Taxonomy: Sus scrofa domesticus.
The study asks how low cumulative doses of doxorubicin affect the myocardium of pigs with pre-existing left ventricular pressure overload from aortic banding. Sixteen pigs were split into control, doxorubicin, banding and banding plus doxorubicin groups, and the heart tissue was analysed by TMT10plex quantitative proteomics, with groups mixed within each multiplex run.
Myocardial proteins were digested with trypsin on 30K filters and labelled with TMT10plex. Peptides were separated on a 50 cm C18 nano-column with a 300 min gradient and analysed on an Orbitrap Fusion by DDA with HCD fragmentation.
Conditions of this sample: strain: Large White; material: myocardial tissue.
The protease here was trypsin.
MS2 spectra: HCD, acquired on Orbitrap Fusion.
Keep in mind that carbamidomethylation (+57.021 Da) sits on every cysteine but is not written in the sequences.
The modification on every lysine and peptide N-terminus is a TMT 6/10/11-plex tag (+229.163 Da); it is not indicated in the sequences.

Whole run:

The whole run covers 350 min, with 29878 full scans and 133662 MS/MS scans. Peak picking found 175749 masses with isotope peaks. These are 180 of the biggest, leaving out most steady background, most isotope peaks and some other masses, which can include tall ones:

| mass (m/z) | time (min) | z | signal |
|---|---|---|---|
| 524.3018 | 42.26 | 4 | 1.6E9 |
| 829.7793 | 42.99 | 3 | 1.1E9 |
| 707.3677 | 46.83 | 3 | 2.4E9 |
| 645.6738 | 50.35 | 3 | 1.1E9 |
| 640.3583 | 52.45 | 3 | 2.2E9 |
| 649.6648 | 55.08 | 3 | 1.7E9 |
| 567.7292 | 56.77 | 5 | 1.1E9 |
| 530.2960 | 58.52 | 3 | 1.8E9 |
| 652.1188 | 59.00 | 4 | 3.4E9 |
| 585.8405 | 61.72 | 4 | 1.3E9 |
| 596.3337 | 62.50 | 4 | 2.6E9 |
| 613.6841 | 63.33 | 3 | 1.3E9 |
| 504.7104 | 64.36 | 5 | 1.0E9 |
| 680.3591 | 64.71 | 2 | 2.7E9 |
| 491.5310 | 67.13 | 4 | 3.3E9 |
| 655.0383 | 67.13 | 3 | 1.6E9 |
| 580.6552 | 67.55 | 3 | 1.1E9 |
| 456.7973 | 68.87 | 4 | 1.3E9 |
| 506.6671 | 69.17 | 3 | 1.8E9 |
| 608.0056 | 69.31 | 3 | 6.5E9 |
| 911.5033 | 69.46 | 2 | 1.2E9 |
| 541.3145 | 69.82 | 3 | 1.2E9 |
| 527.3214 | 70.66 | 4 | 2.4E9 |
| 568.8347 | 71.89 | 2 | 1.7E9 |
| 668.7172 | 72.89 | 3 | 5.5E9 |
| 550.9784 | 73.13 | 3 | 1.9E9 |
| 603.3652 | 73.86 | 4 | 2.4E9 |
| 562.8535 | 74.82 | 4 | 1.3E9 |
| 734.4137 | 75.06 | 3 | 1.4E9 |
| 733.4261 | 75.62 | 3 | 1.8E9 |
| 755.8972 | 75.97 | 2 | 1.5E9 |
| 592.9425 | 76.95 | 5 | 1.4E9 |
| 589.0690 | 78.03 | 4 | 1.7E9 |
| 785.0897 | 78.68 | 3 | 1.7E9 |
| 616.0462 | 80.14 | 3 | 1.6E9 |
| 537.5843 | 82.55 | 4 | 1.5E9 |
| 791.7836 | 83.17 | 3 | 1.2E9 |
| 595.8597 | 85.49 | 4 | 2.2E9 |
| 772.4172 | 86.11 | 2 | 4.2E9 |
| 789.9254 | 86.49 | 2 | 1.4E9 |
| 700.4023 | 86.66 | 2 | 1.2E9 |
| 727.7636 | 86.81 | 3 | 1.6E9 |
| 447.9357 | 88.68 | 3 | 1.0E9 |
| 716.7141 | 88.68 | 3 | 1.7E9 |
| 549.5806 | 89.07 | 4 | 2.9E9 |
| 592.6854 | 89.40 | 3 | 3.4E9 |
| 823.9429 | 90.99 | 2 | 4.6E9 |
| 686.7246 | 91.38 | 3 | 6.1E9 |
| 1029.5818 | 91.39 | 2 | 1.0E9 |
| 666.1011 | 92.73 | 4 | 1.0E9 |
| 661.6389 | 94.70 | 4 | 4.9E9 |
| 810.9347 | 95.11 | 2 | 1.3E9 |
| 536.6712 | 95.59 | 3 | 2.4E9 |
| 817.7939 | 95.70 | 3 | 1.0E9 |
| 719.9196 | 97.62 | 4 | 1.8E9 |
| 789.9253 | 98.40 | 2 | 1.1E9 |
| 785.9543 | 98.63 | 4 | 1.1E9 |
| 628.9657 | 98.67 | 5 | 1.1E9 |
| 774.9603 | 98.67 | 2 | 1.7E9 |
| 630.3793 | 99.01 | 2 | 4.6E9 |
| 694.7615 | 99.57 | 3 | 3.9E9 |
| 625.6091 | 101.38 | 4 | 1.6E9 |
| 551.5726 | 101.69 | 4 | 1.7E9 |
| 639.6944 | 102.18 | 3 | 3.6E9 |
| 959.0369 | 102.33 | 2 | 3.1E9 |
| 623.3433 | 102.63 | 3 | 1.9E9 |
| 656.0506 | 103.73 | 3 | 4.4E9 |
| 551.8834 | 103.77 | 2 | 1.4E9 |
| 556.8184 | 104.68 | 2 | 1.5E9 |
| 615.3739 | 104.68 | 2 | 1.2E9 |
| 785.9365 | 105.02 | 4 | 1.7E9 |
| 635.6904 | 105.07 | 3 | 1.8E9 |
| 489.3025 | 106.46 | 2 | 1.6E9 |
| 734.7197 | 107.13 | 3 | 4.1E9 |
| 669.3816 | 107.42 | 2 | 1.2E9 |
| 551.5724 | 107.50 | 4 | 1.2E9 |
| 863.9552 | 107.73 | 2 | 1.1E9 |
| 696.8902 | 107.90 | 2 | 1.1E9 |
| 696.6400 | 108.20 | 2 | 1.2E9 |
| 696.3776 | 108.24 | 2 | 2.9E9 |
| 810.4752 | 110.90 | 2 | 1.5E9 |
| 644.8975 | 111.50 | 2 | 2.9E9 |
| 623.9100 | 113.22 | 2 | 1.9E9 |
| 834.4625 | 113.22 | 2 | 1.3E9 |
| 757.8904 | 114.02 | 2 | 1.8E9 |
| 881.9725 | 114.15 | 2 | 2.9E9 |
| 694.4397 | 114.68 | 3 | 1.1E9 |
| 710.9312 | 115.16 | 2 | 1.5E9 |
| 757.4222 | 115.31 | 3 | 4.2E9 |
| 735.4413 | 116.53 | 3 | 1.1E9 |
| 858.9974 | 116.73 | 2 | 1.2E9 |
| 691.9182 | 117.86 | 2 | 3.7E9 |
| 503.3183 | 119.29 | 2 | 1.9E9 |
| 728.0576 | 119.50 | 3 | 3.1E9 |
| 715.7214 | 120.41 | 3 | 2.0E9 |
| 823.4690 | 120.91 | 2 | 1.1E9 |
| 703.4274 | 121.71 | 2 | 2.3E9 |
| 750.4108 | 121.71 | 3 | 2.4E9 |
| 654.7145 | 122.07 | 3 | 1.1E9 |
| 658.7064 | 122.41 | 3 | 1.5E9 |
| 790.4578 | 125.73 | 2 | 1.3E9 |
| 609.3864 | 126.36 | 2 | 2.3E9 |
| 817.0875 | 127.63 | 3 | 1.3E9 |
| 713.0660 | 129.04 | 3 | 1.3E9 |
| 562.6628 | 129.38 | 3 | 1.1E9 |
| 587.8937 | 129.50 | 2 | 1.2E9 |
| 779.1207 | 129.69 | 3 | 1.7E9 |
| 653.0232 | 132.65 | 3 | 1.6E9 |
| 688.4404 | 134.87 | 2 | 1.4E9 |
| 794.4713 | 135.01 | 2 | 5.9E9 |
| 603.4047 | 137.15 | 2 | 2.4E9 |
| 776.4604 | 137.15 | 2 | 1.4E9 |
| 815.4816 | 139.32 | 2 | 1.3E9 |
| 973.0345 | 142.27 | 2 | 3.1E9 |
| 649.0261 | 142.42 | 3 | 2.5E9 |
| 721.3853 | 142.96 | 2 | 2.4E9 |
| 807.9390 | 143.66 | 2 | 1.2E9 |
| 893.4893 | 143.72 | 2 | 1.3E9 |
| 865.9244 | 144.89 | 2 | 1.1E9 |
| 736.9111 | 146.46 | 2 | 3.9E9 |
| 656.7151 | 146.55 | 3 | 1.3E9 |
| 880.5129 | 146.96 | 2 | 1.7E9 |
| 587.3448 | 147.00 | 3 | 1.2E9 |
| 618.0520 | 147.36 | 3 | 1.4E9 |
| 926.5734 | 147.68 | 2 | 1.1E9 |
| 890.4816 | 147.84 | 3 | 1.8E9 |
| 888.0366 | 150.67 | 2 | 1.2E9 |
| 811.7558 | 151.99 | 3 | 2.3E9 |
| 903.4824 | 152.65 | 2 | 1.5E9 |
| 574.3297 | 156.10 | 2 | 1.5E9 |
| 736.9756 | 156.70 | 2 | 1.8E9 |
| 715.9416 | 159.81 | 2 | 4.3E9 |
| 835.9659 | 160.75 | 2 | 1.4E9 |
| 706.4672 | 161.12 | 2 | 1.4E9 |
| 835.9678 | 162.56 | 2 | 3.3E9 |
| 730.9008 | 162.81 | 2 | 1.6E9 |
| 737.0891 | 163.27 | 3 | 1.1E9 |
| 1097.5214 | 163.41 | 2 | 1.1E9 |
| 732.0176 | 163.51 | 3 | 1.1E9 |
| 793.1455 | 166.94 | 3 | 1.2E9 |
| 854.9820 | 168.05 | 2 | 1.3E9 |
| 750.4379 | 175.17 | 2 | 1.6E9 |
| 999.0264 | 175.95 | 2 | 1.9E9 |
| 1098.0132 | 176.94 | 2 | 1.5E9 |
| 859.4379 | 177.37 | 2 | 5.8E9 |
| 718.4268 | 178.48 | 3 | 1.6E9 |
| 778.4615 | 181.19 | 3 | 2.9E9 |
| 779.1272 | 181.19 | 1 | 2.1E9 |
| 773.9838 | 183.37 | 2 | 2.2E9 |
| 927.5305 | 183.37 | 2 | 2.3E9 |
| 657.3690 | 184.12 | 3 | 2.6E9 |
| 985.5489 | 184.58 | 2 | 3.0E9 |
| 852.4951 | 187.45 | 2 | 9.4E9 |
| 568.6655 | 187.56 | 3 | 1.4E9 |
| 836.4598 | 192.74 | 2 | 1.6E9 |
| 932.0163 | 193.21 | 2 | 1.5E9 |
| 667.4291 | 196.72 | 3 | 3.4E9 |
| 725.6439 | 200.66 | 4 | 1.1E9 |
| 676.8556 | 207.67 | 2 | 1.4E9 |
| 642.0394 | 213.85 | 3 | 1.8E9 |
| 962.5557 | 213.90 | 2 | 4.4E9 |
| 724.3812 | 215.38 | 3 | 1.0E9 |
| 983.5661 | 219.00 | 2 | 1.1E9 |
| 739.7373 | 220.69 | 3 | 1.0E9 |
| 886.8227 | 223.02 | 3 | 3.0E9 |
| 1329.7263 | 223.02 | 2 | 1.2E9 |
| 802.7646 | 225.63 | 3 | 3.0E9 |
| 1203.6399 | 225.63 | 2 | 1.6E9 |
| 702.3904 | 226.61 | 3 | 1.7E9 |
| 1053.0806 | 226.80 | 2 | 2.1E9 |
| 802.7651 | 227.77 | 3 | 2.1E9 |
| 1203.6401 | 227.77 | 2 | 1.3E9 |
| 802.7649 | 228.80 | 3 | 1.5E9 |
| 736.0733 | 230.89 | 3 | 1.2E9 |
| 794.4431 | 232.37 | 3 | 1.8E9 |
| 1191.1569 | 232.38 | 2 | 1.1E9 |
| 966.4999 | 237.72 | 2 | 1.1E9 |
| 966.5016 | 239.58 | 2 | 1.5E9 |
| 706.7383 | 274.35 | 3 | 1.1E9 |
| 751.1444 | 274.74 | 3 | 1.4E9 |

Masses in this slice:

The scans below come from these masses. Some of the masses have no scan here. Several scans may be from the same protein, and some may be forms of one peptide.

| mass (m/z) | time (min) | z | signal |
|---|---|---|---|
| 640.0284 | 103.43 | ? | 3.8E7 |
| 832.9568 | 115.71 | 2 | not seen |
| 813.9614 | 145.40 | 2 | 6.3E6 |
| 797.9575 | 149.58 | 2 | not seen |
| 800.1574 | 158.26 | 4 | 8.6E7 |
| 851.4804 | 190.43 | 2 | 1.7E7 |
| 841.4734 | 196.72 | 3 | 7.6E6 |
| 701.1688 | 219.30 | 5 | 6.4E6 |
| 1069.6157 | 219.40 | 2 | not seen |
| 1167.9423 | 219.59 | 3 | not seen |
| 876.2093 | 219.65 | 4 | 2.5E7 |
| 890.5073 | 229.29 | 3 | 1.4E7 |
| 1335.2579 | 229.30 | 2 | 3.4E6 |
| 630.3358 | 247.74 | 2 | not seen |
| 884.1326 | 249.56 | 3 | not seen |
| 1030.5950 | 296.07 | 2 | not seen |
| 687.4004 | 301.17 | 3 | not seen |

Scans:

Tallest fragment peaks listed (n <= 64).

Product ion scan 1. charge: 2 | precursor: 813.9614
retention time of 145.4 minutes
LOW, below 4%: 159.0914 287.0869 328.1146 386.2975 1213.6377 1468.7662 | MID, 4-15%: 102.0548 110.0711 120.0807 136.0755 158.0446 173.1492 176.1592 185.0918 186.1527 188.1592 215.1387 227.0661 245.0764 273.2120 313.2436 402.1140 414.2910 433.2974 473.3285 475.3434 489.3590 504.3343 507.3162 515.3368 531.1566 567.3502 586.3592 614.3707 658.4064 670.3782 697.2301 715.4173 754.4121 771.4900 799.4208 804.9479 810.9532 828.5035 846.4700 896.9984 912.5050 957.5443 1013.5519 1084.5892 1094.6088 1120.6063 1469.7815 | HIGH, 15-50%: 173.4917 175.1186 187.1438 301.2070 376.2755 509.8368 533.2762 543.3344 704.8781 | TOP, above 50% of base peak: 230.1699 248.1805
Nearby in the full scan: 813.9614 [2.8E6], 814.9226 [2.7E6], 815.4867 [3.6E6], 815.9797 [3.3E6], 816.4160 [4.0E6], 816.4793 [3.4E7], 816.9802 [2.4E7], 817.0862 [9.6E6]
Rank 1: ALEATIEYMK
Confidence: 0.99
Lower-ranked matches: none found
Source protein: Talin 2 (TLN2, A0A8D1AWZ4)
Labelled peaks:
102.0548  Imm-E
136.0755  Imm-Y
230.1699  tag ion
273.2120  a1
301.2070  b1
376.2755  y1
386.2975  a2
414.2910  b2
507.3162  y2
515.3368  a3
543.3344  b3
614.3707  b4
670.3782  y3
715.4173  b5
799.4208  y4
828.5035  b6
912.5050  y5
957.5443  b7
1013.5519  y6
1084.5892  y7
1120.6063  b8
1213.6377  y8

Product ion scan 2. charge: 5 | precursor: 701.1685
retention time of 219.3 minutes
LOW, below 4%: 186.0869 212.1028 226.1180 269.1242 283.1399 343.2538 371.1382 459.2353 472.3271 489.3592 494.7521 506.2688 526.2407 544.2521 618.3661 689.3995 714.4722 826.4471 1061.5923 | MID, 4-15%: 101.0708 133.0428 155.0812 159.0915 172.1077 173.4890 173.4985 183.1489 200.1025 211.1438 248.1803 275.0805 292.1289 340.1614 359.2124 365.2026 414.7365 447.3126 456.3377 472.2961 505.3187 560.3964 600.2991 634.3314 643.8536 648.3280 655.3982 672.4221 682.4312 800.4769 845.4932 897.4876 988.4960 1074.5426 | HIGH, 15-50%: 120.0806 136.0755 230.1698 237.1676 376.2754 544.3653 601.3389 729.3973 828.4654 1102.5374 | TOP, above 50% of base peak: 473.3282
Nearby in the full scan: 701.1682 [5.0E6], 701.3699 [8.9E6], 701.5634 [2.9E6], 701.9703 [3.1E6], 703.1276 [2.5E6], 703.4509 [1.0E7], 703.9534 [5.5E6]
Rank 1: ELEQVCNPIISGLYQGAGGPGAGGFGAQAPK
Confidence: 0.90
Lower-ranked matches: none found
Source protein: Heat shock 70 kDa protein 1B (HSPA1B, Q6S4N2)
Labelled peaks:
101.0708  Imm-Q
120.0806  Imm-F
133.0428  Imm-C(cam)
136.0755  Imm-Y
155.0812  int. GP
172.1077  int. AQ-CO
183.1489  int. PI-CO
186.0869  int. QG
200.1025  int. AQ
211.1438  int. PI
212.1028  int. NP
226.1180  int. PGA
230.1698  tag ion
237.1676  y2²⁺
269.1242  int. GGPG
275.0805  int. CN
283.1399  int. AGGP
292.1289  int. YQ
340.1614  int. PGAGG
359.2124  b1
376.2754  y1
472.2961  b2
473.3282  y2
544.3653  y3
601.3389  b3
643.8536  y12²⁺
655.3982  y4-NH3
672.4221  y4
729.3973  b4
800.4769  y6
828.4654  b5
988.4960  b6
1061.5923  y9
1074.5426  a7
1102.5374  b7

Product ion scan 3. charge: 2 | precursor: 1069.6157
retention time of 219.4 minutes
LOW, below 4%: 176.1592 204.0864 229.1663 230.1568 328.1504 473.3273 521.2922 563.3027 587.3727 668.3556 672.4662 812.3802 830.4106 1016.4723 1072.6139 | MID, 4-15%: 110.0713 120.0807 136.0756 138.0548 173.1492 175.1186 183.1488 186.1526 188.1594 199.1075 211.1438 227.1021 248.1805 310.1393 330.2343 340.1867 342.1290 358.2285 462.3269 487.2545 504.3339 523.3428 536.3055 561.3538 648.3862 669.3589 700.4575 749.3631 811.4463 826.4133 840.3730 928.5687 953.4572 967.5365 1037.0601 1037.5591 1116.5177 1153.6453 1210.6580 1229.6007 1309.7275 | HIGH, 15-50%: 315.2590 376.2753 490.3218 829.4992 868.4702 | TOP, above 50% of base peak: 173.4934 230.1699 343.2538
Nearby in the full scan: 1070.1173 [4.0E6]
Rank 1: IFPLEVGSVVGYSGQK
Confidence: 0.99
Lower-ranked matches: none found
Source protein: Prolyl endopeptidase (PREP, P23687)
Labelled peaks:
120.0807  Imm-F
136.0756  Imm-Y
183.1488  int. PL-CO
211.1438  int. PL
230.1699  tag ion
315.2590  a1
340.1867  int. PLE
343.2538  b1
376.2753  y1
462.3269  a2
487.2545  int. FPLE
490.3218  b2
504.3339  y2
561.3538  y3
587.3727  b3
648.3862  y4
672.4662  a4
700.4575  b4
811.4463  y5
829.4992  b5
868.4702  y6
928.5687  b6
967.5365  y7
1072.6139  b8
1153.6453  y9
1210.6580  y10
1309.7275  y11

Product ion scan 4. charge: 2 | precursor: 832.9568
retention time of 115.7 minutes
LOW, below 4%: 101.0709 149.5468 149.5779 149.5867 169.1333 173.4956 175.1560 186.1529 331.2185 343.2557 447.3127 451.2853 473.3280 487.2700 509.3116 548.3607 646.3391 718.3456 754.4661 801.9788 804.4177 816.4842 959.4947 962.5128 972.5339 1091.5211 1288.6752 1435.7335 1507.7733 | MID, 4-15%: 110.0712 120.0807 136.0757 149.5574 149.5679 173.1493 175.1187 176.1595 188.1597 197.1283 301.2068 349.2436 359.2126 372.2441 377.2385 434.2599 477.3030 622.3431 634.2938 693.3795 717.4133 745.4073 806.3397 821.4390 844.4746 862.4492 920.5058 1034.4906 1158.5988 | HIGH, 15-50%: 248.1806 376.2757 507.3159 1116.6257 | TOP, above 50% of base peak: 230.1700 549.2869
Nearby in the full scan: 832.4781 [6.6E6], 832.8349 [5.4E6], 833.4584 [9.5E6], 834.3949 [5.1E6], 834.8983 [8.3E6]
Rank 1: FGDPVVQADMK
Confidence: 0.99
Lower-ranked matches: none found
Source protein: Heat shock 70 kDa protein 1B (HSPA1B, Q6S4N2)
Labelled peaks:
101.0709  Imm-Q
120.0807  Imm-F
169.1333  int. PV-CO
197.1283  int. PV
230.1700  tag ion
349.2436  a1
376.2757  y1
377.2385  b1
434.2599  b2
507.3159  y2
549.2869  b3
622.3431  y3
646.3391  b4
693.3795  y4
717.4133  a5
745.4073  b5
804.4177  y5-NH3
816.4842  a6
821.4390  y5
844.4746  b6
920.5058  y6
972.5339  b7
1116.6257  y8
1158.5988  b9
1288.6752  y10

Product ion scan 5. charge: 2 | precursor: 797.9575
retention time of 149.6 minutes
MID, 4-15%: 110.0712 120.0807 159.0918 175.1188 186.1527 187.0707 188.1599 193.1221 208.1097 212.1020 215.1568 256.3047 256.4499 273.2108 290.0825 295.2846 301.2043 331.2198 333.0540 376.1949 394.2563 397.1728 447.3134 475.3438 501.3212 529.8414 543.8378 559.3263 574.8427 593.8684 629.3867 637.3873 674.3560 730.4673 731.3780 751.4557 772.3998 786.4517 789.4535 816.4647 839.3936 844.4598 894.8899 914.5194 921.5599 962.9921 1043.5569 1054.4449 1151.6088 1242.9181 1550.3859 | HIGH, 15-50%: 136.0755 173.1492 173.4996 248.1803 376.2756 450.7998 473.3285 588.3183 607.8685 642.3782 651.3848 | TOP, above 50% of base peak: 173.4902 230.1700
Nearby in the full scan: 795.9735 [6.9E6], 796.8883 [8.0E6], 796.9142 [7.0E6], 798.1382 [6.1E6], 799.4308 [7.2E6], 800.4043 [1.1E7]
Rank 1: TIDDGIFEVK
Confidence: 0.99
Lower-ranked matches: none found
Source protein: Heat shock 70 kDa protein 1B (HSPA1B, Q6S4N2) (or a close relative)
Labelled peaks:
120.0807  Imm-F
230.1700  tag ion
331.2198  b1
376.2756  y1
475.3438  y2
559.3263  b3
674.3560  b4
731.3780  b5
751.4557  y4
816.4647  a6
844.4598  b6
921.5599  y6
1151.6088  y8

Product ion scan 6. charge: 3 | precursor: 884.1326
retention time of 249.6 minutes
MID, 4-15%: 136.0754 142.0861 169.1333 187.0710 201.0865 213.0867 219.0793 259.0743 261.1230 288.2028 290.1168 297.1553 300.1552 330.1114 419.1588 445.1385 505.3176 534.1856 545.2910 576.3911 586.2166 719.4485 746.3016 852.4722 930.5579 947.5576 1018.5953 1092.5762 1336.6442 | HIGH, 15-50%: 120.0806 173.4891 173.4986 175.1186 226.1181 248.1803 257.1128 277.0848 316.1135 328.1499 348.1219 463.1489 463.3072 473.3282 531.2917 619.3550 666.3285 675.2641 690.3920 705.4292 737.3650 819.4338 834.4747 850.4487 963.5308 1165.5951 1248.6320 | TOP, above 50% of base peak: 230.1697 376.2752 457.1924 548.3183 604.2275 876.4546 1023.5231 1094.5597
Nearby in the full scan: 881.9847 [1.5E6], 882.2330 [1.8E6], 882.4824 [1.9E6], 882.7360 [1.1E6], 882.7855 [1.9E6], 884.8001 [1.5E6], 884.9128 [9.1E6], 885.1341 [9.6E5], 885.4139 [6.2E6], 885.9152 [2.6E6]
Rank 1: SFSDALIEEDPQAALEELSK
Confidence: 0.99
Lower-ranked matches: none found
Source protein: Protein SGT1 homolog (SUGT1, A0A8D1T5E0)
Labelled peaks:
120.0806  Imm-F
230.1697  tag ion
376.2752  y1
463.3072  y2
576.3911  y3
666.3285  b4
705.4292  y4
737.3650  b5
834.4747  y5
850.4487  b6
947.5576  y6
963.5308  b7
1018.5953  y7
1092.5762  b8
1336.6442  b10

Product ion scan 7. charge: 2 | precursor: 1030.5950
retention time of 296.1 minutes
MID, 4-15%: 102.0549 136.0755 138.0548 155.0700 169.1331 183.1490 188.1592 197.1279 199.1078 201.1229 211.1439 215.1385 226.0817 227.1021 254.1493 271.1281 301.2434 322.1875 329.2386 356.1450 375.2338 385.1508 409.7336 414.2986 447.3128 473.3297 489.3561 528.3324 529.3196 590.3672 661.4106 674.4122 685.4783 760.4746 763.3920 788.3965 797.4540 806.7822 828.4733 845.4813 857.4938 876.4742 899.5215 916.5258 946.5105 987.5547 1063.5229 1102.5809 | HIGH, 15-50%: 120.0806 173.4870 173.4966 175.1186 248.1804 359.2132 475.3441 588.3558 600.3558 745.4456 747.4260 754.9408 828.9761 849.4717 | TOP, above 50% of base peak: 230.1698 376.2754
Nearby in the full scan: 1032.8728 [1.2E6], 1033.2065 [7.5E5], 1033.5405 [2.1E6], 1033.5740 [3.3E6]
Rank 1: VAGAVTELIQAAEAMK
Confidence: 0.90
Lower-ranked matches: none found
Source protein: Talin 2 (TLN2, A0A8D1AWZ4)
Labelled peaks:
102.0549  Imm-E
230.1698  tag ion
301.2434  a1
329.2386  b1
376.2754  y1
528.3324  b4
849.4717  y6
857.4938  b7

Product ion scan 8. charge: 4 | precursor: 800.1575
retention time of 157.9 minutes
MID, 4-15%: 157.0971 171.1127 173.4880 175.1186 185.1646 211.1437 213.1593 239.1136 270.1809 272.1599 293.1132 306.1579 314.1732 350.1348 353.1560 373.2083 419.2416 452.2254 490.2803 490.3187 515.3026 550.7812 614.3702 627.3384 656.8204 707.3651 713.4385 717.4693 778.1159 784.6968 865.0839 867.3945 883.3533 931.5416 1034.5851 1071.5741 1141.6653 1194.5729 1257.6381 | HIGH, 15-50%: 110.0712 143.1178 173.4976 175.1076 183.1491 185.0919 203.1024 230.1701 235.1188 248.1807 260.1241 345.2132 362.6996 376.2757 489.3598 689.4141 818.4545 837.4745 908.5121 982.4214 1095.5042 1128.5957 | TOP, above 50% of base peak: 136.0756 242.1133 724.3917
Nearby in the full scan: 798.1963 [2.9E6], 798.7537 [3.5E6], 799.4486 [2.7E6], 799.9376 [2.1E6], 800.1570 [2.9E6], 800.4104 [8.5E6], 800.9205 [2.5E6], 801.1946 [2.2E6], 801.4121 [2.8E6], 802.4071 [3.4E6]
Rank 1: M(+15.99)LSFQYPDVYRDETAAFVEAQNK as its M+1 isotope
Confidence: 0.85
Lower-ranked matches: none found
Source protein: a variant or close relative of Prolyl endopeptidase (PREP, P23687)
Labelled peaks:
136.0756  Imm-Y
230.1701  tag ion
345.2132  y4²⁺
376.2757  y1
419.2416  int. VYR
490.3187  y2
689.4141  y4
724.3917  b4
818.4545  y5

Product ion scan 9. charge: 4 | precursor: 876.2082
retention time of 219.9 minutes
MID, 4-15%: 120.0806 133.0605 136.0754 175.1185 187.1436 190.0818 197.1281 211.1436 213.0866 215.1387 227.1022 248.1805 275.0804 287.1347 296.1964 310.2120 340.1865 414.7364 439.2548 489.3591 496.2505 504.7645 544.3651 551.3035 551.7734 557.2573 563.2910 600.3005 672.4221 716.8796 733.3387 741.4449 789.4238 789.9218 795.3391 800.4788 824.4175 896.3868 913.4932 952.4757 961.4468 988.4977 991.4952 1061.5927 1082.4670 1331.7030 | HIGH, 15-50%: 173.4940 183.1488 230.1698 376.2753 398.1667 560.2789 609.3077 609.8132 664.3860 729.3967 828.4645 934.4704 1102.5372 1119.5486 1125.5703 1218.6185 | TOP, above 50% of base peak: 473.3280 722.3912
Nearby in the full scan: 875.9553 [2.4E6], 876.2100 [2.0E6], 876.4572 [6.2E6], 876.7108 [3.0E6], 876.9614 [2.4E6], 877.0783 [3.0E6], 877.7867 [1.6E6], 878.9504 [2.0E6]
Same neutral mass as scan 2, at another charge. Shared peaks include that scan's b6, b7, y1, y2, y3, y4, y6 and y9.
Rank 1: ELEQVCNPIISGLYQGAGGPGAGGFGAQAPK
Confidence: 0.90
Lower-ranked matches: none found
Source protein: Heat shock 70 kDa protein 1B (HSPA1B, Q6S4N2)
Labelled peaks:
120.0806  Imm-F
136.0754  Imm-Y
230.1698  tag ion
376.2753  y1
473.3280  y2
544.3651  y3
672.4221  y4
729.3967  b4
800.4788  y6
828.4645  b5
988.4977  b6
1061.5927  y9
1102.5372  b7

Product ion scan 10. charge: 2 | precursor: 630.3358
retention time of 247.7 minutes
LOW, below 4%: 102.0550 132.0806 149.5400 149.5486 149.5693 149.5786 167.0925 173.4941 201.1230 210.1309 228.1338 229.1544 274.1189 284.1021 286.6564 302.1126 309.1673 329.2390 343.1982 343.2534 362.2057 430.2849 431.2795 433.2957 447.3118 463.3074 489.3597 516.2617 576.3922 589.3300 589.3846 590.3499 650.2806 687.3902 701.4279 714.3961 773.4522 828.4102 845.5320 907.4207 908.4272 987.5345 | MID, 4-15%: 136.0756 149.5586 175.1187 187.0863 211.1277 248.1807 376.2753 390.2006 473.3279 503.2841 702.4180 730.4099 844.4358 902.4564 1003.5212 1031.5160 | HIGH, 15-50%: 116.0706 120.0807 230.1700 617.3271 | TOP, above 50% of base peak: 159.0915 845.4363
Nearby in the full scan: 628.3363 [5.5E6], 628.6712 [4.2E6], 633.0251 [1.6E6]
Rank 1: CLNIDWIP
Confidence: 0.99
Lower-ranked matches: none found
Source protein: Prolyl endopeptidase (PREP, P23687)
Labelled peaks:
116.0706  y1
159.0915  Imm-W
228.1338  int. LN
229.1544  y2
230.1700  tag ion
274.1189  int. DW-CO
302.1126  int. DW
362.2057  a1
390.2006  b1
503.2841  b2
589.3300  a3
617.3271  b3
702.4180  a4
730.4099  b4
828.4102  b5-NH3
845.4363  b5
1003.5212  a6
1031.5160  b6

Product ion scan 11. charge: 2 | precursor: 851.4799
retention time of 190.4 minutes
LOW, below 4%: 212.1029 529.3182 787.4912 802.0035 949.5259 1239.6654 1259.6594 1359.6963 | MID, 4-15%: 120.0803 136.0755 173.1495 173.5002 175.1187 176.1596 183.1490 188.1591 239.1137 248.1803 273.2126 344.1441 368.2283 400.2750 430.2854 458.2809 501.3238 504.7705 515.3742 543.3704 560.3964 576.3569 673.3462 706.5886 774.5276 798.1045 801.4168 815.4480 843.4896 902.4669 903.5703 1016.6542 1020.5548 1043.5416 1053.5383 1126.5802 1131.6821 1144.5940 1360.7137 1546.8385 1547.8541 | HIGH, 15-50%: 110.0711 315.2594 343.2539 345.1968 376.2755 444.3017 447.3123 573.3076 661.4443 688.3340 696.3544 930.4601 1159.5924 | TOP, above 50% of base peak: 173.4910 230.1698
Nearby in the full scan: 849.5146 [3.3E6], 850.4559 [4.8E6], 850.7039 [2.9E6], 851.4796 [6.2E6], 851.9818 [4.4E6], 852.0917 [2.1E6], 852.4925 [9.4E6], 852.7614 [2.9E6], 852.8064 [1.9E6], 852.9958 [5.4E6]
Rank 1: ITVPFLEQCPIR
Confidence: 0.75
Lower-ranked matches: none found
Source protein: Prolyl endopeptidase (PREP, P23687), if the peptide is right
Labelled peaks:
120.0803  Imm-F
175.1187  y1
230.1698  tag ion
315.2594  a1
343.2539  b1
368.2283  y3-NH3
444.3017  b2
515.3742  a3
543.3704  b3
673.3462  y5
787.4912  b5
1159.5924  y9
1359.6963  y11

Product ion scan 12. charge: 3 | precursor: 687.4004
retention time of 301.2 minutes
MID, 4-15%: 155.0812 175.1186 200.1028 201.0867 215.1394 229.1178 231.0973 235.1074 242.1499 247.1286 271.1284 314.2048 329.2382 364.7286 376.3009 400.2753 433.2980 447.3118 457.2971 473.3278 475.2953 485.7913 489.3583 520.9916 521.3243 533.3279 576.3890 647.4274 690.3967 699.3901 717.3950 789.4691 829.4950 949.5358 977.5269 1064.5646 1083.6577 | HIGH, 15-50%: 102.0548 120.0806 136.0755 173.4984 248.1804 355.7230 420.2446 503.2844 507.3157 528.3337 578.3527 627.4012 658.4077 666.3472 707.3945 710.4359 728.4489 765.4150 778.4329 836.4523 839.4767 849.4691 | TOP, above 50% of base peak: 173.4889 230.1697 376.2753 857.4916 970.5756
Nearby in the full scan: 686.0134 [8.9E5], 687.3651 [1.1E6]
The same neutral mass as scan 7, at another charge, but 5 min later. Recurring here: scan 7's b1, b4, b7, y1 and y6.
Rank 1: VAGAVTELIQAAEAMK
Confidence: 0.99
Lower-ranked matches: none found
Source protein: Talin 2 (TLN2, A0A8D1AWZ4)
Labelled peaks:
102.0548  Imm-E
200.1028  int. QA
201.0867  int. AE
230.1697  tag ion
231.0973  int. TE
242.1499  int. IQ
329.2382  b1
376.2753  y1
400.2753  b2
457.2971  b3
507.3157  y2
528.3337  b4
578.3527  y3
627.4012  b5
707.3945  y4
710.4359  b6-H2O
717.3950  y11²⁺
728.4489  b6
778.4329  y5
829.4950  a7
839.4767  b7-H2O
849.4691  y6
857.4916  b7
970.5756  b8
977.5269  y7
1083.6577  b9

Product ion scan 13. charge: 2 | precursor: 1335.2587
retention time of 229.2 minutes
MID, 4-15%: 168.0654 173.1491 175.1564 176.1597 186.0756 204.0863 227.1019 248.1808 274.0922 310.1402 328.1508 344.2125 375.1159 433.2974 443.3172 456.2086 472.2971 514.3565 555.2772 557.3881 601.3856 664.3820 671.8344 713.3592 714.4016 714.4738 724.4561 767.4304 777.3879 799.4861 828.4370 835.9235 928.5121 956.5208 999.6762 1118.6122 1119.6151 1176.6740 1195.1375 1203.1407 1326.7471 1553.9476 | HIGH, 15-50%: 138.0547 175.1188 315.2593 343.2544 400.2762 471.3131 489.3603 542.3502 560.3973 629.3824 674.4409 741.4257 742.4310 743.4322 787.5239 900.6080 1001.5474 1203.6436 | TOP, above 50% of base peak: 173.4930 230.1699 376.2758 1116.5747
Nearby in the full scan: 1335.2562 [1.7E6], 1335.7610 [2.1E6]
Rank 1: LGAASLGSDDPETQVVLINAIK
Confidence: 0.99
Lower-ranked matches: none found
Source protein: Talin 2 (TLN2, A0A8D1AWZ4)
Labelled peaks:
227.1019  int. PE
230.1699  tag ion
310.1402  int. PET-H2O
315.2593  a1
328.1508  int. PET
343.2544  b1
375.1159  int. GSDD
376.2758  y1
400.2762  b2
443.3172  a3
456.2086  int. PETQ
471.3131  b3
489.3603  y2
514.3565  a4
542.3502  b4
555.2772  int. PETQV
560.3973  y3
601.3856  a5
629.3824  b5
674.4409  y4
724.4561  b6-H2O
787.5239  y5
799.4861  b7
900.6080  y6
999.6762  y7
1001.5474  b9
1116.5747  b10
1326.7471  prec-NH3²⁺
1553.9476  y12

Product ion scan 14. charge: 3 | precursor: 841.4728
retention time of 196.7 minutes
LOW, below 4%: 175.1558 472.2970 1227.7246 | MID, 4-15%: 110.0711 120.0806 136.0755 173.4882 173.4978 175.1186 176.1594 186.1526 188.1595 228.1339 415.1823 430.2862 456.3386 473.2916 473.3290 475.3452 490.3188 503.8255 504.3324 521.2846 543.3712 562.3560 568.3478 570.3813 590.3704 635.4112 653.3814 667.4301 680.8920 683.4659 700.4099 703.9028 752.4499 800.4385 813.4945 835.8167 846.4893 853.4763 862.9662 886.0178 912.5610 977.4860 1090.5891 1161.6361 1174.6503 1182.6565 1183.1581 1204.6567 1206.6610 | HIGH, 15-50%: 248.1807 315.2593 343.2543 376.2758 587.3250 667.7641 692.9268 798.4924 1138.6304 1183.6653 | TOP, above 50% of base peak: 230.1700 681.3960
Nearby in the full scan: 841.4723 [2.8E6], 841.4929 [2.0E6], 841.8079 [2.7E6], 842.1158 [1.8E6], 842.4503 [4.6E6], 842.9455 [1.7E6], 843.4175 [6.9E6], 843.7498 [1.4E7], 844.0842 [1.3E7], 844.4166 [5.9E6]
Rank 1: LINIDFTDPEESKWK
Confidence: 0.99
Lower-ranked matches: none found
Source protein: Prolyl endopeptidase (PREP, P23687)
Labelled peaks:
120.0806  Imm-F
230.1700  tag ion
315.2593  a1
343.2543  b1
376.2758  y1
456.3386  b2
503.8255  y4²⁺
562.3560  y2
568.3478  y5²⁺
570.3813  b3
681.3960  y7²⁺
683.4659  b4
798.4924  b5
800.4385  int. PEESK
862.9662  y10²⁺
1090.5891  y14²⁺
1161.6361  b8
Looks chimeric with: LEDLIVKDGLTDVYNK [z=3] - b2 472.2970, y2 490.3188, b3 587.3250, y3 653.3814, b4 700.4099, y4 752.4499, b5 813.4945, b6 912.5610, y8 1138.6304

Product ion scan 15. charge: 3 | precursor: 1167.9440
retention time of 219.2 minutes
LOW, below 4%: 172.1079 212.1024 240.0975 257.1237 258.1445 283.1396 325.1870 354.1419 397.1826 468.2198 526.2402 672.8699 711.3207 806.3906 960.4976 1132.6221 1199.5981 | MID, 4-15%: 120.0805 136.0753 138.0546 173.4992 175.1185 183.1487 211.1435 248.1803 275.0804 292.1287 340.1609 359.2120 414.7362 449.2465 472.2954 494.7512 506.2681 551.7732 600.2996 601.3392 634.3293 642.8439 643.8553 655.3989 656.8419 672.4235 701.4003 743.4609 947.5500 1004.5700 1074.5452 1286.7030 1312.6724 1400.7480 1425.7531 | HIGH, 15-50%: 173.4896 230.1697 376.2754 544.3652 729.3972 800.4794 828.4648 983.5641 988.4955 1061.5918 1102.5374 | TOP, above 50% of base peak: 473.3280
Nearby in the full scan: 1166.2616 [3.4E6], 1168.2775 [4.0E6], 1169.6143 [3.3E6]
Same neutral mass as scan 2, at another charge and at about the same time. Recurring here: scan 2's b7, y1, y2, y3, y4, y6, y9 and y12²⁺.
Rank 1: ELEQVCNPIISGLYQGAGGPGAGGFGAQAPK
Confidence: 0.99
Lower-ranked matches: none found
Source protein: Heat shock 70 kDa protein 1B (HSPA1B, Q6S4N2)
Labelled peaks:
120.0805  Imm-F
136.0753  Imm-Y
183.1487  int. PI-CO
211.1435  int. PI
212.1024  int. NP
230.1697  tag ion
257.1237  int. QGA
258.1445  int. ISG
275.0804  int. CN
283.1396  int. AGGP
292.1287  int. YQ
325.1870  int. NPI
340.1609  int. PGAGG
359.2120  b1
376.2754  y1
472.2954  b2
473.3280  y2
544.3652  y3
601.3392  b3
643.8553  y12²⁺
655.3989  y4-NH3
672.4235  y4
701.4003  a4
729.3972  b4
743.4609  y5
800.4794  y6
828.4648  b5
947.5500  y7
960.4976  a6
988.4955  b6
1004.5700  y8
1061.5918  y9
1074.5452  a7
1102.5374  b7
1132.6221  y10
1199.5981  b8
1286.7030  y12
1312.6724  b9
1400.7480  y14
1425.7531  b10

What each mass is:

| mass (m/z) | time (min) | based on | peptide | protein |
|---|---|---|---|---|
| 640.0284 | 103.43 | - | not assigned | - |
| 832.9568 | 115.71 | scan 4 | FGDPVVQADMK | HSPA1B |
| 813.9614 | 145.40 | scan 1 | ALEATIEYMK | TLN2 |
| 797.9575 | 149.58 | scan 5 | TIDDGIFEVK | HSPA1B (or a close relative) |
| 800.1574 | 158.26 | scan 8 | M(+15.99)LSFQYPDVYRDETAAFVEAQNK as its M+1 isotope | a variant or close relative of PREP |
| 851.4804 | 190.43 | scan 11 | ITVPFLEQCPIR (uncertain) | PREP, if the peptide is right |
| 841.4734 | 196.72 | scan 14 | LINIDFTDPEESKWK | PREP |
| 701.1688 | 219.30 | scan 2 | ELEQVCNPIISGLYQGAGGPGAGGFGAQAPK | HSPA1B |
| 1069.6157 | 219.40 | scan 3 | IFPLEVGSVVGYSGQK | PREP |
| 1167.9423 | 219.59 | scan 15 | ELEQVCNPIISGLYQGAGGPGAGGFGAQAPK | HSPA1B |
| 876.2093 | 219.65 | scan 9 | ELEQVCNPIISGLYQGAGGPGAGGFGAQAPK | HSPA1B |
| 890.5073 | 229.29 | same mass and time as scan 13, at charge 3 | LGAASLGSDDPETQVVLINAIK | TLN2 |
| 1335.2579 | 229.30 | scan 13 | LGAASLGSDDPETQVVLINAIK | TLN2 |
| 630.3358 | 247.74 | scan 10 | CLNIDWIP | PREP |
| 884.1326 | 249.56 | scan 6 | SFSDALIEEDPQAALEELSK | SUGT1 |
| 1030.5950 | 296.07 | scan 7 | VAGAVTELIQAAEAMK | TLN2 |
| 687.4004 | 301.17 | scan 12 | VAGAVTELIQAAEAMK | TLN2 |

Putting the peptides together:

- Scans 1, 7, 12 and 13: 3 peptides of Talin 2 (TLN2, A0A8D1AWZ4). These scans cover residues 2065-2086, 2146-2155 and 2277-2292 of its 2542 residues.
- Scans 2, 4, 5, 9 and 15: 3 peptides of Heat shock 70 kDa protein 1B (HSPA1B, Q6S4N2). These scans cover residues 78-88, 211-220 and 598-628 of its 641 residues. 1 of the peptides could also come from a close relative.
- Scans 3, 8, 10 and 14: 4 peptides of Prolyl endopeptidase (PREP, P23687) or of its close relatives. Scan 11 may belong here too.